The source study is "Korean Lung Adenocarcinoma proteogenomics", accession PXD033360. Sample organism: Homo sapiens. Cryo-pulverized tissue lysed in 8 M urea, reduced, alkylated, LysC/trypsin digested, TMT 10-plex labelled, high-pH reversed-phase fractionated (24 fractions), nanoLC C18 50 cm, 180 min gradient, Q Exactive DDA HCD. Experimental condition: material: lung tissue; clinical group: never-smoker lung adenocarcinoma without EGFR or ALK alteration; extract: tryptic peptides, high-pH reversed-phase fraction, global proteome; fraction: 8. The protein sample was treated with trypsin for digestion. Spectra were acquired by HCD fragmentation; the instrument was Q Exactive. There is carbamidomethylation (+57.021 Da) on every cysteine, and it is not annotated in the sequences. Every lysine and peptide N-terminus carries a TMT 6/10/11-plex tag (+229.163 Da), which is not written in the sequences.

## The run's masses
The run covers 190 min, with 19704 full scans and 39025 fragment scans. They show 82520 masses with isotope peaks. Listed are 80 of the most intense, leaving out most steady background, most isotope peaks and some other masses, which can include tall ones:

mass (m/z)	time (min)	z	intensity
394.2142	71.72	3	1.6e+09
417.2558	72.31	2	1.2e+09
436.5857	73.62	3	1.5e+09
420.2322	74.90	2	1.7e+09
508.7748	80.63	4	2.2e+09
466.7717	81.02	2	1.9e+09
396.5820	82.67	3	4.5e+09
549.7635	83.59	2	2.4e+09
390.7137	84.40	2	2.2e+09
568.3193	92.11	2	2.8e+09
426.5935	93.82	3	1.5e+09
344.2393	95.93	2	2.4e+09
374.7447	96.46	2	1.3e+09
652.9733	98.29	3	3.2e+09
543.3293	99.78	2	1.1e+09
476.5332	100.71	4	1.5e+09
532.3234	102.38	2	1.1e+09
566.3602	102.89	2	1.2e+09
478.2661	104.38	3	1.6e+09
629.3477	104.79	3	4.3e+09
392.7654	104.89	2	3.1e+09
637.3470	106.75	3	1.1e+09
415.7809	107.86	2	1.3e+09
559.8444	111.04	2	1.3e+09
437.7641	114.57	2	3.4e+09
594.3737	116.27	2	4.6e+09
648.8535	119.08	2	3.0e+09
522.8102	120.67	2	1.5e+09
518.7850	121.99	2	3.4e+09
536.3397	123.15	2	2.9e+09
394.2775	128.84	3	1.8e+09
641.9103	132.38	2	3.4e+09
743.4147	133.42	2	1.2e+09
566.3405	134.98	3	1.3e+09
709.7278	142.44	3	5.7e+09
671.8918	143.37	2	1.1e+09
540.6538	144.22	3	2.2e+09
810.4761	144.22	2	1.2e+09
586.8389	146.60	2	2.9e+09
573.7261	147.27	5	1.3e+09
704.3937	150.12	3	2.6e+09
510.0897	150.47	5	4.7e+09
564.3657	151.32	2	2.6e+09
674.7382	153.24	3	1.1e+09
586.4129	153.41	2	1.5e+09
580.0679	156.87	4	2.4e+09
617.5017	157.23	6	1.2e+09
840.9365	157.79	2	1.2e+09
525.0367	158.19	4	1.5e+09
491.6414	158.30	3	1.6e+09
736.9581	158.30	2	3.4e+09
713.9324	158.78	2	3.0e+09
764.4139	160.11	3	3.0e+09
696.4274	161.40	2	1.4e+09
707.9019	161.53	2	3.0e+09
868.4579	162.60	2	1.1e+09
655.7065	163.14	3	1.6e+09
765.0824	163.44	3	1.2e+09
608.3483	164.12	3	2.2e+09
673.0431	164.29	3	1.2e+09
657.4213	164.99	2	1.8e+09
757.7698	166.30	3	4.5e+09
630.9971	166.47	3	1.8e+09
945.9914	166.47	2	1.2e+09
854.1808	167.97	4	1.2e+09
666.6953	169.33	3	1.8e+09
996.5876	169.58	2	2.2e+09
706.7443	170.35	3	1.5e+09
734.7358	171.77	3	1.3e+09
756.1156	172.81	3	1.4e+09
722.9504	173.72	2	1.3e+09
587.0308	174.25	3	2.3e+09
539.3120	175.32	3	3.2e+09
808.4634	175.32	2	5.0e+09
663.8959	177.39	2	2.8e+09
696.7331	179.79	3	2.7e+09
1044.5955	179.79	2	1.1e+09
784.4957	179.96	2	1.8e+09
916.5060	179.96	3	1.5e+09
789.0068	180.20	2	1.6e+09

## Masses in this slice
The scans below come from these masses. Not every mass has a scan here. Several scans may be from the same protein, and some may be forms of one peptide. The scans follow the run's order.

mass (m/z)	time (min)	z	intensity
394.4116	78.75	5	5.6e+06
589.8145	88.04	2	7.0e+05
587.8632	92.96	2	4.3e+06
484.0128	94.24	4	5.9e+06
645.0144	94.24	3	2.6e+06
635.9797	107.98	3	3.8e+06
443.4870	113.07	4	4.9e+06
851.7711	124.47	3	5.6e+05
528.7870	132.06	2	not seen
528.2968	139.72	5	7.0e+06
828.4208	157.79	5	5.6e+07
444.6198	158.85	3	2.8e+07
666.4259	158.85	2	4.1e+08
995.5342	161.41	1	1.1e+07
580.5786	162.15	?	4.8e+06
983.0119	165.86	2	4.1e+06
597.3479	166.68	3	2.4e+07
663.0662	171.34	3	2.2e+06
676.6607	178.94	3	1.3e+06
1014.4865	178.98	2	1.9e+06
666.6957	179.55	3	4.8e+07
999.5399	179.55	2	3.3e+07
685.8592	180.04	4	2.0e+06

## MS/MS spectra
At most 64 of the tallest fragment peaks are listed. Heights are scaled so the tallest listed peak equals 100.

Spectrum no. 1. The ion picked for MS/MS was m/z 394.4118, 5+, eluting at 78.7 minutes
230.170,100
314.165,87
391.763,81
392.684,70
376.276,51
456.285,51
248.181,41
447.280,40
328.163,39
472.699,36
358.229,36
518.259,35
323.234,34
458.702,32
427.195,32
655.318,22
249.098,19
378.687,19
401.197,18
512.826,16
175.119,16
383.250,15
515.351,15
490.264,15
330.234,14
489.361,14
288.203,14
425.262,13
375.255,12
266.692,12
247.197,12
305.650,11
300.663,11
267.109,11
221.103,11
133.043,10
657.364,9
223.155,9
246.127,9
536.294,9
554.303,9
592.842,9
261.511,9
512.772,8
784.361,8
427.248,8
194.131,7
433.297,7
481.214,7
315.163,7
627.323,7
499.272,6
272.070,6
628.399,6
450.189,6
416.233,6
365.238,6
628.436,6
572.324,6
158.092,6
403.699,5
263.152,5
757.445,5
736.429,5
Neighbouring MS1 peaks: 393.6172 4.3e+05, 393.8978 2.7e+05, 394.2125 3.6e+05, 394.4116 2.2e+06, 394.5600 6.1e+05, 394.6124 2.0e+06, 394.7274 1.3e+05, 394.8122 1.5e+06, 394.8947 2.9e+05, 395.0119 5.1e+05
Peptide: QCHECIEHIRK
Confidence: firm
Ions assigned: 133.04 C(cam) immonium, 230.17 intact tag, 249.10 HE-H2O internal, 261.51 y4(3+), 266.69 y2(2+), 267.11 HE internal, 323.23 y3(2+), 328.16 b3(2+), 330.23 a1, 358.23 b1, 376.28 y1, 383.25 y4-NH3(2+), 391.76 y4(2+), 392.68 b4(2+), 447.28 y5-H2O(2+), 456.29 y5(2+), 472.70 b5(2+), 490.26 a2, 512.83 y6(2+), 515.35 y2-NH3, 518.26 b2, 536.29 EHIR internal, 592.84 y7(2+), 627.32 a3, 628.44 y3-NH3, 655.32 b3, 657.36 y8(2+), 784.36 b4

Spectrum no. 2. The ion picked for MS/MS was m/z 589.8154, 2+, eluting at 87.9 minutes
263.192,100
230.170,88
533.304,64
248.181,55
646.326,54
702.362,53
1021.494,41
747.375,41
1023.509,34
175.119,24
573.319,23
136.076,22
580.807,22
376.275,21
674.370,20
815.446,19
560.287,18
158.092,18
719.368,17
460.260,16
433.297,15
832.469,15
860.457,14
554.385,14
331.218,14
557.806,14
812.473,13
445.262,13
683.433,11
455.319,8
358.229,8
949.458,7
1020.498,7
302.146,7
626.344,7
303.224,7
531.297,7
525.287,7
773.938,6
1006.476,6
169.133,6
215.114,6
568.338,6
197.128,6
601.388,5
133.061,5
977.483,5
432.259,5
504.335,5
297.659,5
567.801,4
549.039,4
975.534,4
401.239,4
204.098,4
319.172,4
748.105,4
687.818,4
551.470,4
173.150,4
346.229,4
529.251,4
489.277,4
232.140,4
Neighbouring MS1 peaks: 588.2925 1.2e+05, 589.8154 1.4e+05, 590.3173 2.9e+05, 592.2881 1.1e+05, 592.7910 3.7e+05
Peptide: TEADTISGR
Confidence: firm
Ions assigned: 158.09 y1-NH3, 175.12 y1, 215.11 y2-NH3, 230.17 intact tag, 232.14 y2, 302.15 y3-NH3, 303.22 a1, 319.17 y3, 331.22 b1, 432.26 y4, 460.26 b2, 531.30 b3, 533.30 y5, 580.81 precursor-H2O(2+), 646.33 b4, 719.37 y7, 747.38 b5, 860.46 b6

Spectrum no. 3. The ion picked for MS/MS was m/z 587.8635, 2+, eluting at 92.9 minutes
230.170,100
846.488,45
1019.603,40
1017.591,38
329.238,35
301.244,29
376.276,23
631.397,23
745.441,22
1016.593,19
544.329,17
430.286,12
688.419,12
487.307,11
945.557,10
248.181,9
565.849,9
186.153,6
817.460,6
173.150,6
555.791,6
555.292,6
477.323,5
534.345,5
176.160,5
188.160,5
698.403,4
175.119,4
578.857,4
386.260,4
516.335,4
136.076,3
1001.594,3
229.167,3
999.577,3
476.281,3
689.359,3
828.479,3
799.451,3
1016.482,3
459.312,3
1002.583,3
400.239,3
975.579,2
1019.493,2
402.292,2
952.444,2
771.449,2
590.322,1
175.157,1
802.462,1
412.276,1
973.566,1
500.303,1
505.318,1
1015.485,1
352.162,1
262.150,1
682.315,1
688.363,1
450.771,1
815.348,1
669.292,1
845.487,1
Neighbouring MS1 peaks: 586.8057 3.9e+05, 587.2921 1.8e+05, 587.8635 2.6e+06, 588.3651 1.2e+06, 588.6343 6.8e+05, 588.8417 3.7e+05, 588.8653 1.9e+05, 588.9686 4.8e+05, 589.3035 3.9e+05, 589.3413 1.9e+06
Peptide: VTGGPGTK
Confidence: firm
Ions assigned: 230.17 intact tag, 301.24 a1, 329.24 b1, 376.28 y1, 402.29 a2, 412.28 b2-H2O, 430.29 b2, 459.31 a3, 477.32 y2, 487.31 b3, 516.34 y3-H2O, 534.35 y3, 544.33 b4, 578.86 precursor-H2O(2+), 631.40 y4, 688.42 y5, 698.40 b6, 745.44 y6, 799.45 b7, 828.48 y7-H2O, 846.49 y7

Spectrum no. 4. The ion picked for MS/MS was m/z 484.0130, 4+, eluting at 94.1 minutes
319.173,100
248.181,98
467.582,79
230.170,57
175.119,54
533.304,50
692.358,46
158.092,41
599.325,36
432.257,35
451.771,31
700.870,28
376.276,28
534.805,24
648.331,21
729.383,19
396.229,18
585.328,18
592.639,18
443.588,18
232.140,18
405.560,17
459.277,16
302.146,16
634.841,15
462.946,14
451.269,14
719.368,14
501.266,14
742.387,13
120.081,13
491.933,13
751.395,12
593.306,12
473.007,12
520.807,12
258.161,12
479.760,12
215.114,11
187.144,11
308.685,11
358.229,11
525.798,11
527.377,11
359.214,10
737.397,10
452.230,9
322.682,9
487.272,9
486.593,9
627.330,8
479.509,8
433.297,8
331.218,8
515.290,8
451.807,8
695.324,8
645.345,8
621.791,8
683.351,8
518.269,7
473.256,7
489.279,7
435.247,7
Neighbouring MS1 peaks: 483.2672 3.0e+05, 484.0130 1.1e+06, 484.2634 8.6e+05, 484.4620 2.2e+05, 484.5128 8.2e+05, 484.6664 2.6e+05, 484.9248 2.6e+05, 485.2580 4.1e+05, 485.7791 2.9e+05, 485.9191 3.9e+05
Against scan 2, the neutral mass is about 754.41 Da heavier. Shared peaks include that scan's y1, y2, y3, y4, y5 and y7.
Peptide: EREALRTEADTISGR
Confidence: firm
Ions assigned: 158.09 y1-NH3, 175.12 y1, 215.11 y2-NH3, 230.17 intact tag, 232.14 y2, 258.16 b2(2+), 302.15 y3-NH3, 319.17 y3, 322.68 b3(2+), 331.22 a1, 359.21 b1, 405.56 b8(3+), 432.26 y4, 467.58 b10(3+), 479.51 precursor-H2O(4+), 479.76 precursor-NH3(4+), 501.27 b11(3+), 515.29 y5-H2O, 533.30 y5, 534.81 b7-NH3(2+), 599.33 b8-NH3(2+), 627.33 b3-NH3, 634.84 b9-NH3(2+), 645.35 y12(2+), 648.33 y6, 692.36 b10-NH3(2+), 700.87 b10(2+), 719.37 y7, 742.39 b11-H2O(2+), 751.40 b11(2+)

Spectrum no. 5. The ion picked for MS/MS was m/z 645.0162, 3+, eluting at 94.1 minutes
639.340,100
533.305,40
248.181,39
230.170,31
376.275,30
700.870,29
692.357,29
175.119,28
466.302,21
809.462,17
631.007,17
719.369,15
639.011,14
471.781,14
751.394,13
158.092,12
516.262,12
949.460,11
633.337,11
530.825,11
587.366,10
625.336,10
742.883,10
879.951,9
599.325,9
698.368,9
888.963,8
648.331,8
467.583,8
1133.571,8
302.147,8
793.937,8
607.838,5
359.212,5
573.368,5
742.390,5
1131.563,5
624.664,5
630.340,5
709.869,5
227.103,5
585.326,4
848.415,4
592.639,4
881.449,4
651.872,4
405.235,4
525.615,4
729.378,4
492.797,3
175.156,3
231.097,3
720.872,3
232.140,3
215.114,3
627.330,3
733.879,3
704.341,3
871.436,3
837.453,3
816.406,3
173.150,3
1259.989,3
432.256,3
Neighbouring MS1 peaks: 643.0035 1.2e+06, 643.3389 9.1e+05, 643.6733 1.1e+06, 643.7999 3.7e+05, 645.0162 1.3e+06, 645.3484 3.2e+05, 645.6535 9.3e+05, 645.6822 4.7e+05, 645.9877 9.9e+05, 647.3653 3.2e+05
Same neutral mass as scan 4, at another charge and at about the same time. The peaks in common include scan 4's b10(2+), b11(2+), y1, y2, y4, y5, y6 and y7.
Peptide: EREALRTEADTISGR
Confidence: firm
Ions assigned: 158.09 y1-NH3, 175.12 y1, 215.11 y2-NH3, 230.17 intact tag, 231.10 TE internal, 232.14 y2, 302.15 y3-NH3, 359.21 b1, 432.26 y4, 492.80 b6(2+), 525.62 y14(3+), 533.31 y5, 599.33 b8-NH3(2+), 607.84 b8(2+), 627.33 b3-NH3, 639.01 precursor-H2O(3+), 639.34 precursor-NH3(3+), 648.33 y6, 692.36 b10-NH3(2+), 698.37 b4-NH3, 700.87 b10(2+), 709.87 y13(2+), 719.37 y7, 742.39 b11-H2O(2+), 742.88 b11-NH3(2+), 751.39 b11(2+), 848.42 y8, 949.46 y9

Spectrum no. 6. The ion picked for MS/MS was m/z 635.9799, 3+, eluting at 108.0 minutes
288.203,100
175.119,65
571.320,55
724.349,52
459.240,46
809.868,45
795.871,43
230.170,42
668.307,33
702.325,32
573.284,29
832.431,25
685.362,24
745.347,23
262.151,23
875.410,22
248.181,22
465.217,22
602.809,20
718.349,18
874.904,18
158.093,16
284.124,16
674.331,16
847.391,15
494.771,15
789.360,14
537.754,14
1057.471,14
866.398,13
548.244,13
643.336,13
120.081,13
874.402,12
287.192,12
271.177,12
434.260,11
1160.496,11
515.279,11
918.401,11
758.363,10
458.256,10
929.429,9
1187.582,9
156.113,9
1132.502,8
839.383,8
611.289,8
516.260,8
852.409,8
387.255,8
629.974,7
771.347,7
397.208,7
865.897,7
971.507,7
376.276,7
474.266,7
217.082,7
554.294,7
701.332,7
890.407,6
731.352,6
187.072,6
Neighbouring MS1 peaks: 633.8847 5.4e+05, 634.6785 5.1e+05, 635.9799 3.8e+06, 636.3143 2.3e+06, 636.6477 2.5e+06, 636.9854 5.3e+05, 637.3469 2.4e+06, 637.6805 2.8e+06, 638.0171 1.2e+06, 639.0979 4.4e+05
Peptide: GGDGGESERFNPGELR
Confidence: firm
Ions assigned: 120.08 F immonium, 158.09 y1-NH3, 175.12 y1, 187.07 GE internal, 217.08 ES internal, 230.17 intact tag, 271.18 y2-NH3, 284.12 PGE internal, 287.19 b1, 288.20 y2, 397.21 PGEL internal, 459.24 b3, 474.27 y4, 494.77 y8(2+), 516.26 b4, 537.75 b9(2+), 554.29 y5-NH3, 571.32 y5, 573.28 b5, 602.81 y10(2+), 611.29 b10(2+), 629.97 precursor-H2O(3+), 668.31 b11(2+), 674.33 a6, 685.36 y6, 702.33 b6, 724.35 y13(2+), 745.35 b13(2+), 771.35 b7-H2O, 789.36 b7, 809.87 b14(2+), 832.43 y7, 890.41 a8, 918.40 b8, 971.51 y8-NH3, 1057.47 b9-NH3, 1187.58 y10-NH3

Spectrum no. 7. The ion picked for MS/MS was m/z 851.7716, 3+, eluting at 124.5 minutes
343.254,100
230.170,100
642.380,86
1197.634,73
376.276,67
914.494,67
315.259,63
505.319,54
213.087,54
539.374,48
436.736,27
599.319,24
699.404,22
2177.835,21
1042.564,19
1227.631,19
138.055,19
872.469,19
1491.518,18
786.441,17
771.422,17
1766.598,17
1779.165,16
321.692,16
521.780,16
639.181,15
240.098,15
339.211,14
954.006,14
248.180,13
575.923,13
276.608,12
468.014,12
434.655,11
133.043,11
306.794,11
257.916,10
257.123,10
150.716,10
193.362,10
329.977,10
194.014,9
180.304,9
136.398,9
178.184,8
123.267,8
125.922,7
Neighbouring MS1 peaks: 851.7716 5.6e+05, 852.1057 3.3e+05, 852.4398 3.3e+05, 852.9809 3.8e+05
Peptide: LPVCSQQQGEPDLTEHEK
Confidence: firm
Ions assigned: 133.04 C(cam) immonium, 213.09 PD internal, 230.17 intact tag, 257.12 QQ internal, 315.26 a1, 321.69 y3(2+), 343.25 b1, 376.28 y1, 436.74 y5(2+), 505.32 y2, 539.37 b3, 599.32 y8(2+), 642.38 y3, 699.40 b4, 771.42 y4, 786.44 b5, 872.47 y5, 914.49 b6, 1042.56 b7, 1197.63 y8, 1227.63 b9

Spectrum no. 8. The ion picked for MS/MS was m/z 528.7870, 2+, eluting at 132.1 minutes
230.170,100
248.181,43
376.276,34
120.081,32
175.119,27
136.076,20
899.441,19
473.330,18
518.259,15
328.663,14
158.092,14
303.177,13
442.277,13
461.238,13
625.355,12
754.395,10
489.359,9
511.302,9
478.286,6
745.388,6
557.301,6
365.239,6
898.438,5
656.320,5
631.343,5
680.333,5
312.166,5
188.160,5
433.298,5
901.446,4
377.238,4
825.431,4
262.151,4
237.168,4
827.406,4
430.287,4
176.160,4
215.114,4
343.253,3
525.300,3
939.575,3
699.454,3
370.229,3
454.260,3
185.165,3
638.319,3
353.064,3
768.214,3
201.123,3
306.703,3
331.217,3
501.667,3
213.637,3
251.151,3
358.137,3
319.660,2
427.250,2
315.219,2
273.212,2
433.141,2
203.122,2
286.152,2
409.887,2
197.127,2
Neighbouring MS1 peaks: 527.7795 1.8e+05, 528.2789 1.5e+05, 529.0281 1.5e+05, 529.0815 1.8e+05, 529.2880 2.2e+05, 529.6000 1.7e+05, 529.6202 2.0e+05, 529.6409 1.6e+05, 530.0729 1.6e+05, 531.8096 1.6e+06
Peptide: FTFEAGR
Confidence: firm
Ions assigned: 120.08 F immonium, 158.09 y1-NH3, 175.12 y1, 215.11 y2-NH3, 230.17 intact tag, 286.15 y3-NH3, 303.18 y3, 377.24 b1, 478.29 b2, 625.36 b3, 680.33 y6, 754.40 b4, 825.43 b5

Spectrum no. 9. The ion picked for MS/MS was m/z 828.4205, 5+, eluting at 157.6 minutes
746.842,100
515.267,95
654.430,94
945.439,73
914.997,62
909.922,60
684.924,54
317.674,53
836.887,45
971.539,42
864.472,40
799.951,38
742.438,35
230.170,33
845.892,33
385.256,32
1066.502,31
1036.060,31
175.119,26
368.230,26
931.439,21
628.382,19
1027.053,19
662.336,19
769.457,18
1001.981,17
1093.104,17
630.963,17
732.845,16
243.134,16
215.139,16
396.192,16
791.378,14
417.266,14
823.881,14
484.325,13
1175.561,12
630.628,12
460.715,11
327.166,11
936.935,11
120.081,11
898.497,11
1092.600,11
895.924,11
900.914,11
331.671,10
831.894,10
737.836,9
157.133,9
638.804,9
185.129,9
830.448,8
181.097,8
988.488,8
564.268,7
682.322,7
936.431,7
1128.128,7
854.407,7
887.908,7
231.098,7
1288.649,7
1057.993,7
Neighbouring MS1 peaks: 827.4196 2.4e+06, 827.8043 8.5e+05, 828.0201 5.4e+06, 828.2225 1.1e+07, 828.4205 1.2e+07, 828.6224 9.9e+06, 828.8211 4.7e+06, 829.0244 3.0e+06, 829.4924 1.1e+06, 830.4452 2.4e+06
Peptide: SM[+15.9949]DFEEAERSEPTQALELTEDDIKEDGIVPLR via the M+1 peak
Confidence: good
Not ruled out: SMDFEEAERSEP[+15.9949]TQALELTEDDIKEDGIVPLR via the M+1 peak (speculative)
Positional isomers that this scan does not fully resolve.
Ions assigned for the first candidate: 120.08 F immonium, 175.12 y1, 230.17 intact tag, 327.17 PTQ internal, 368.23 y3-NH3, 385.26 y3, 484.33 y4, 515.27 b3-CH4SO, 628.38 y9(2+), 654.43 y6, 662.34 b4-CH4SO, 684.92 y10(2+), 742.44 y11(2+), 769.46 y7, 791.38 b5-CH4SO, 799.95 y12(2+), 864.47 y13(2+), 898.50 y8, 915.00 y14(2+), 971.54 y15(2+), 1027.05 y16-H2O(2+), 1036.06 y16(2+), 1092.60 y17(2+), 1093.10 y17(2+) M+1, 1128.13 y18(2+)

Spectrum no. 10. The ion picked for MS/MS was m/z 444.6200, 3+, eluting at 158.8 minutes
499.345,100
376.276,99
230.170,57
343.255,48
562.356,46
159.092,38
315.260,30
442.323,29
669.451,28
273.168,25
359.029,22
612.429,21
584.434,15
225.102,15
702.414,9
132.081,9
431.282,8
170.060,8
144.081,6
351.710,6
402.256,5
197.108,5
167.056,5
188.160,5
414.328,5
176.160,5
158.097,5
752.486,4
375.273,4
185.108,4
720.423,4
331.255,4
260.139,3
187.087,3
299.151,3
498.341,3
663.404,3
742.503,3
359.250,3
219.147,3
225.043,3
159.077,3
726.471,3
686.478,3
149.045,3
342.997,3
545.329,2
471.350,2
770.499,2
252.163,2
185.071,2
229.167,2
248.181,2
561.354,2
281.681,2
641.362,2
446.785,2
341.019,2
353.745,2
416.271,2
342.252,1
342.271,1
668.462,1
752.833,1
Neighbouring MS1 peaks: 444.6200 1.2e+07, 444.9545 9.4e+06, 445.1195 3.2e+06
Peptide: IVGLGTWK
Confidence: firm
Ions assigned: 159.08 GT internal, 159.09 W immonium, 230.17 intact tag, 273.17 y2-NH3(2+), 281.68 y2(2+), 315.26 a1, 343.26 b1, 351.71 y4-H2O(2+), 359.25 y1-NH3, 376.28 y1, 414.33 a2, 442.32 b2, 471.35 a3, 499.35 b3, 545.33 y2-NH3, 562.36 y2, 584.43 a4, 612.43 b4, 663.40 y3, 669.45 b5, 702.41 y4-H2O, 720.42 y4, 742.50 a6, 752.49 b6-H2O, 770.50 b6

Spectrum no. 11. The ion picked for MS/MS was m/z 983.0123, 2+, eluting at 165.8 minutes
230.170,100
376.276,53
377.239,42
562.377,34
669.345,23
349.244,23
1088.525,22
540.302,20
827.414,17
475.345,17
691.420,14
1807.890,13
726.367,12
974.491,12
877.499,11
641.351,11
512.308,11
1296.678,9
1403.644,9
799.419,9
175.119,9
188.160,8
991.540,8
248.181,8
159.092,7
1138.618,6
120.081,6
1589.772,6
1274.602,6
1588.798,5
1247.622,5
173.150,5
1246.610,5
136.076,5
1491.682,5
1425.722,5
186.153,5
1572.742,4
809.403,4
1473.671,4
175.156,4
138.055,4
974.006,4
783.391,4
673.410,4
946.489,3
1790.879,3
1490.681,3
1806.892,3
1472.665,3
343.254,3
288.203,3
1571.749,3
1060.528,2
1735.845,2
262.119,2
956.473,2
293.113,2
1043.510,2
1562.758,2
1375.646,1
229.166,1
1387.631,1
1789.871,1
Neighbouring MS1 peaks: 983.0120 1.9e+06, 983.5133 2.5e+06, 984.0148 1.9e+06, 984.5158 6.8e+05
Peptide: FYEGTFNWESVK
Confidence: firm
Ions assigned: 120.08 F immonium, 136.08 Y immonium, 159.09 W immonium, 230.17 intact tag, 262.12 FN internal, 293.11 YE internal, 349.24 a1, 376.28 y1, 377.24 b1, 475.35 y2, 512.31 a2, 540.30 b2, 562.38 y3, 641.35 a3, 669.35 b3, 673.41 y4-H2O, 691.42 y4, 726.37 b4, 799.42 a5, 809.40 b5-H2O, 827.41 b5, 877.50 y5, 946.49 a6, 956.47 b6-H2O, 974.01 precursor-H2O(2+), 974.49 b6, 991.54 y6, 1060.53 a7, 1088.53 b7, 1138.62 y7, 1246.61 a8, 1247.62 a8 M+1, 1274.60 b8, 1296.68 y9, 1375.65 a9, 1403.64 b9, 1425.72 y10, 1472.67 b10-H2O, 1473.67 b10-H2O M+1, 1490.68 b10, 1491.68 b10 M+1, 1571.75 b11-H2O, 1572.74 b11-H2O M+1, 1588.80 y11

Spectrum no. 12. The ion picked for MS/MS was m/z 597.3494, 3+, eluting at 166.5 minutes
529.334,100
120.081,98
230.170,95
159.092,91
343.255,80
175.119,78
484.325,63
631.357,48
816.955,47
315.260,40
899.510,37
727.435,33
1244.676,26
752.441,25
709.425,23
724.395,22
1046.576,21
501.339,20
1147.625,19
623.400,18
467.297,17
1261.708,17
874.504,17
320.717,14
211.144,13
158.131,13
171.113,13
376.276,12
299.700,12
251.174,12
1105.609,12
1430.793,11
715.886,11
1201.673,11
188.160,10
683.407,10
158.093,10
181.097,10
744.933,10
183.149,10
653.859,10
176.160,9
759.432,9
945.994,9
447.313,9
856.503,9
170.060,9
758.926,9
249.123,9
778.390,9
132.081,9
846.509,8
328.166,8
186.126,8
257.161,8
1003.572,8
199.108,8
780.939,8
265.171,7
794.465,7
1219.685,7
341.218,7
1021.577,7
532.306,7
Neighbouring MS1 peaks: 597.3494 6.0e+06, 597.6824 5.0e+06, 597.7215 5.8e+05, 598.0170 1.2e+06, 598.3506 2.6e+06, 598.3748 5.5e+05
Peptide: LWPTFFERPLVR
Confidence: firm
Ions assigned: 120.08 F immonium, 158.09 y1-NH3, 159.09 W immonium, 171.11 PT-CO internal, 175.12 y1, 181.10 PT-H2O internal, 183.15 PL-CO internal, 199.11 PT internal, 211.14 PL internal, 230.17 intact tag, 249.12 TF internal, 257.16 y2-NH3, 315.26 a1, 320.72 y5(2+), 343.26 b1, 467.30 y4-NH3, 484.33 y4, 501.34 a2, 529.33 b2, 532.31 y8(2+), 623.40 y5-NH3, 631.36 y10(2+), 653.86 b8(2+), 709.43 b4-H2O, 715.89 y11-NH3(2+), 724.40 y11(2+), 727.44 b4, 752.44 y6-NH3, 758.93 b10(2+), 759.43 b10(2+) M+1, 778.39 PTFFER internal, 846.51 a5, 874.50 b5, 899.51 y7-NH3, 1021.58 b6, 1046.58 y8-NH3, 1147.63 y9-NH3, 1244.68 y10-NH3, 1261.71 y10

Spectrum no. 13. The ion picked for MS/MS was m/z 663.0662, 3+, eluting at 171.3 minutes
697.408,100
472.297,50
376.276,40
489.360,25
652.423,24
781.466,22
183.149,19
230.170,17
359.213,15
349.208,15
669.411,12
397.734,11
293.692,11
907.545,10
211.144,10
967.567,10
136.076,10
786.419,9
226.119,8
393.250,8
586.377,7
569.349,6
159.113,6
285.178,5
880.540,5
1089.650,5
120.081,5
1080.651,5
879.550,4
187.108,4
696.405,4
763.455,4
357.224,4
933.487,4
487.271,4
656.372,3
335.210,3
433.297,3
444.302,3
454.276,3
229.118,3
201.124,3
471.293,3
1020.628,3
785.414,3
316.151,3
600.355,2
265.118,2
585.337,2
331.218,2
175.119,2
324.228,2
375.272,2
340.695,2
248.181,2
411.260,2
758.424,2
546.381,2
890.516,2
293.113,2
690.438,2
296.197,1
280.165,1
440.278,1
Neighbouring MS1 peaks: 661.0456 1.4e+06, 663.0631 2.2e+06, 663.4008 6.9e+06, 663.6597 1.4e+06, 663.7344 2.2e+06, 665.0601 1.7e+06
Peptide: ELPQPLLSVEYLK
Confidence: firm
Ions assigned: 136.08 Y immonium, 159.11 SV-CO internal, 183.15 LP-CO internal, 187.11 SV internal, 201.12 LS internal, 211.14 LP internal, 226.12 PQ internal, 229.12 VE internal, 230.17 intact tag, 265.12 EY-CO internal, 293.11 EY internal, 316.15 SVE internal, 324.23 PLL internal, 331.22 a1, 359.21 b1, 376.28 y1, 411.26 PLLS internal, 444.30 a2, 472.30 b2, 489.36 y2, 569.35 b3, 652.42 y3, 669.41 a4, 697.41 b4, 763.46 y4-H2O, 781.47 y4, 879.55 a6, 880.54 y5, 890.52 b6-NH3, 907.55 b6, 967.57 y6, 1020.63 b7, 1080.65 y7, 1089.65 b8-H2O

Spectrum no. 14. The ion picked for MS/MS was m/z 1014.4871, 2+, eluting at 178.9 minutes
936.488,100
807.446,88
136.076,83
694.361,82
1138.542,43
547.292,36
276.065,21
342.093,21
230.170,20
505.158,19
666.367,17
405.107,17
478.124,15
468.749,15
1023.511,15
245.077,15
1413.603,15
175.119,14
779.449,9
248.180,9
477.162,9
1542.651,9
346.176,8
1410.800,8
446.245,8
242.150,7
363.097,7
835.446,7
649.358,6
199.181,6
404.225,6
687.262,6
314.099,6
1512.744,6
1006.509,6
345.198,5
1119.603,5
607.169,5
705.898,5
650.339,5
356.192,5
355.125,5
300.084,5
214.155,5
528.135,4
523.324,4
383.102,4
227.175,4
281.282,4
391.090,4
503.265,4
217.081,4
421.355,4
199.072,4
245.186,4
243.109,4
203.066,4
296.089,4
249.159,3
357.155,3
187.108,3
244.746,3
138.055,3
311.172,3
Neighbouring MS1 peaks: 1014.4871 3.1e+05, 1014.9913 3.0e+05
Peptide: DTTFLESDCDEQLLI
Confidence: firm
Ions assigned: 199.07 ES-H2O internal, 203.07 SD internal, 214.16 QL-CO internal, 217.08 ES internal, 227.18 y2-H2O, 230.17 intact tag, 242.15 QL internal, 245.08 DE internal, 245.19 y2, 276.07 DC internal, 345.20 b1, 363.10 SDC internal, 391.09 DCD internal, 405.11 CDE internal, 446.25 b2, 478.12 SDCD internal, 547.29 b3, 666.37 a4, 694.36 b4, 779.45 a5, 807.45 b5, 936.49 b6, 1023.51 b7, 1138.54 b8, 1413.60 b10, 1542.65 b11

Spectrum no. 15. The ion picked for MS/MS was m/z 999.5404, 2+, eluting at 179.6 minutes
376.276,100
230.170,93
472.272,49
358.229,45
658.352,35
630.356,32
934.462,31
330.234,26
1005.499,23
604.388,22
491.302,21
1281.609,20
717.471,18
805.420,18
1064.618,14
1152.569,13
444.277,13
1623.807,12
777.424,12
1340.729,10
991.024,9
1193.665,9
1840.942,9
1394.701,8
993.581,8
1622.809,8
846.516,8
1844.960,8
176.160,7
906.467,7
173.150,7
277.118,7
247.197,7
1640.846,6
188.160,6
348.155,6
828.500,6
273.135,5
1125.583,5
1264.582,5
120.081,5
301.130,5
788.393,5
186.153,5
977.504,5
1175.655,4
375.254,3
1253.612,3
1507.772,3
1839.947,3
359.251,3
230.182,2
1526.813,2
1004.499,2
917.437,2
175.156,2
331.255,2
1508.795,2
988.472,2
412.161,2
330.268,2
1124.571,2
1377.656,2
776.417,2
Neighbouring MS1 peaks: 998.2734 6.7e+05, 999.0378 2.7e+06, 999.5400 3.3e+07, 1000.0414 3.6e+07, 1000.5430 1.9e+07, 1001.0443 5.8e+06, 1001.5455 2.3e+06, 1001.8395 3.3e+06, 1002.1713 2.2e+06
Peptide: QNWFEAFEILDK
Confidence: firm
Ions assigned: 120.08 F immonium, 230.17 intact tag, 273.14 NW-CO internal, 277.12 FE internal, 301.13 NW internal, 330.23 a1, 348.16 FEA internal, 358.23 b1, 359.25 y1-NH3, 376.28 y1, 444.28 a2, 472.27 b2, 491.30 y2, 604.39 y3, 630.36 a3, 658.35 b3, 717.47 y4, 777.42 a4, 788.39 b4-NH3, 805.42 b4, 828.50 y5-H2O, 846.52 y5, 906.47 a5, 917.44 b5-NH3, 934.46 b5, 977.50 a6, 988.47 b6-NH3, 991.02 precursor-NH3(2+), 993.58 y6, 1005.50 b6, 1064.62 y7, 1124.57 a7, 1152.57 b7, 1175.66 y8-H2O, 1193.67 y8, 1253.61 a8, 1264.58 b8-NH3, 1281.61 b8, 1340.73 y9, 1394.70 b9, 1507.77 b10, 1508.80 y10-H2O, 1526.81 y10, 1622.81 b11, 1623.81 b11 M+1, 1640.85 y11

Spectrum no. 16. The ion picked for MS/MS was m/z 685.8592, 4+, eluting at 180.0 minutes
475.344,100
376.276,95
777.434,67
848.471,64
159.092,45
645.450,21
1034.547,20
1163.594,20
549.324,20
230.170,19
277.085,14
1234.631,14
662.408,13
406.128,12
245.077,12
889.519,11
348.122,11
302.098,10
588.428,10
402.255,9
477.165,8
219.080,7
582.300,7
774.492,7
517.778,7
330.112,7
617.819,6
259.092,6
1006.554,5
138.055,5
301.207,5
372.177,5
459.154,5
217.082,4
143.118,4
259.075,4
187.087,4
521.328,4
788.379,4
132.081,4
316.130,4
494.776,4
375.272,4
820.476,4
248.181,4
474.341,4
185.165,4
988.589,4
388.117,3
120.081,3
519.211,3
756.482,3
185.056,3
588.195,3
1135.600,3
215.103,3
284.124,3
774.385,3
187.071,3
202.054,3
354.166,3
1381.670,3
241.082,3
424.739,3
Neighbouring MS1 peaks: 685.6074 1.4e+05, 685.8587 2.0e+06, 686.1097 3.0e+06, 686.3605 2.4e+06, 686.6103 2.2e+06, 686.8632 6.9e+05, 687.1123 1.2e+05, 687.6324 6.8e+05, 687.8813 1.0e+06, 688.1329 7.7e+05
Peptide: ATFLDAWEAM[+15.9949]EELVDEGLVK
Confidence: firm
Ions assigned: 120.08 F immonium, 159.09 W immonium, 187.07 DA internal, 215.10 VD internal, 217.08 DE-CO internal, 219.08 AM[+15.9949] internal, 230.17 intact tag, 241.08 EE-H2O internal, 245.08 DE internal, 259.08 M[+15.9949]E-H2O internal, 259.09 EE internal, 277.09 M[+15.9949]E internal, 301.21 b1, 302.10 DEG internal, 316.13 WE internal, 330.11 EAM[+15.9949]-H2O internal, 348.12 EAM[+15.9949] internal, 354.17 EEL-H2O internal, 372.18 EEL internal, 376.28 y1, 388.12 M[+15.9949]EE-H2O internal, 402.26 b2, 406.13 M[+15.9949]EE internal, 475.34 y2, 477.17 EAM[+15.9949]E internal, 519.21 M[+15.9949]EEL internal, 521.33 a3, 549.32 b3, 588.43 y3, 645.45 y4, 662.41 b4, 756.48 y5-H2O, 774.49 y5, 777.43 b5, 820.48 a6, 848.47 b6, 889.52 y6, 988.59 y7, 1006.55 a7, 1034.55 b7, 1135.60 a8, 1163.59 b8, 1234.63 b9, 1381.67 b10

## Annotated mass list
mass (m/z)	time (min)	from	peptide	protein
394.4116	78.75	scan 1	QCHECIEHIRK	CPVL
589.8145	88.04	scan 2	TEADTISGR	OLFML3
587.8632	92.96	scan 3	VTGGPGTK	OLFML3
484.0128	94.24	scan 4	EREALRTEADTISGR	OLFML3
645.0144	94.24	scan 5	EREALRTEADTISGR	OLFML3
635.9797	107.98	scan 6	GGDGGESERFNPGELR	TCERG1
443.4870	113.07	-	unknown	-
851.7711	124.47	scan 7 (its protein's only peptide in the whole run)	LPVCSQQQGEPDLTEHEK	CCDC97 (rests on one peptide)
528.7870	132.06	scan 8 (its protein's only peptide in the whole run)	FTFEAGR	DOK4 (or a close relative) (rests on one peptide)
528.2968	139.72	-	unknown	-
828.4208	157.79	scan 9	SM[+15.9949]DFEEAERSEPTQALELTEDDIKEDGIVPLR via the M+1 peak (site uncertain)	TXNL1
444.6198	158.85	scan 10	IVGLGTWK	AKR1B10
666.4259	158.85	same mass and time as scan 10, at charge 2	IVGLGTWK	AKR1B10
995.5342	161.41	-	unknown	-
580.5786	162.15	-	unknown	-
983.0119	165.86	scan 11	FYEGTFNWESVK	ARHGAP18
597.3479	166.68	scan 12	LWPTFFERPLVR	AKR1B10
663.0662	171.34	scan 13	ELPQPLLSVEYLK	ARHGAP18
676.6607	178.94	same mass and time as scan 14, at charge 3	DTTFLESDCDEQLLI	TXNL1
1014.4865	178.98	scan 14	DTTFLESDCDEQLLI	TXNL1
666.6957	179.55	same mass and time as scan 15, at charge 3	QNWFEAFEILDK	CPVL
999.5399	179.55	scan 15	QNWFEAFEILDK	CPVL
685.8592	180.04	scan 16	ATFLDAWEAM[+15.9949]EELVDEGLVK	AKR1B10

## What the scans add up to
- Scans 1 and 15: 2 peptides of Probable serine carboxypeptidase CPVL (CPVL, Q9H3G5). These scans cover residues 270-292 of its 476 residues.
- Scans 2, 3, 4 and 5: 3 peptides of Olfactomedin-like protein 3 (OLFML3, Q9NRN5). These scans cover residues 72-86 and 113-120 of its 406 residues.
- Scans 9 and 14: 2 peptides of Thioredoxin-like protein 1 (TXNL1, O43396). These scans cover residues 153-167 and 203-234 of its 289 residues.
- Scans 10, 12 and 16: 3 peptides of Aldo-keto reductase family 1 member B10 (AKR1B10, O60218). These scans cover residues 15-22, 79-90 and 136-155 of its 316 residues.
- Scans 11 and 13: 2 peptides of Rho GTPase-activating protein 18 (ARHGAP18, Q8N392). These scans cover residues 384-395 and 409-421 of its 663 residues.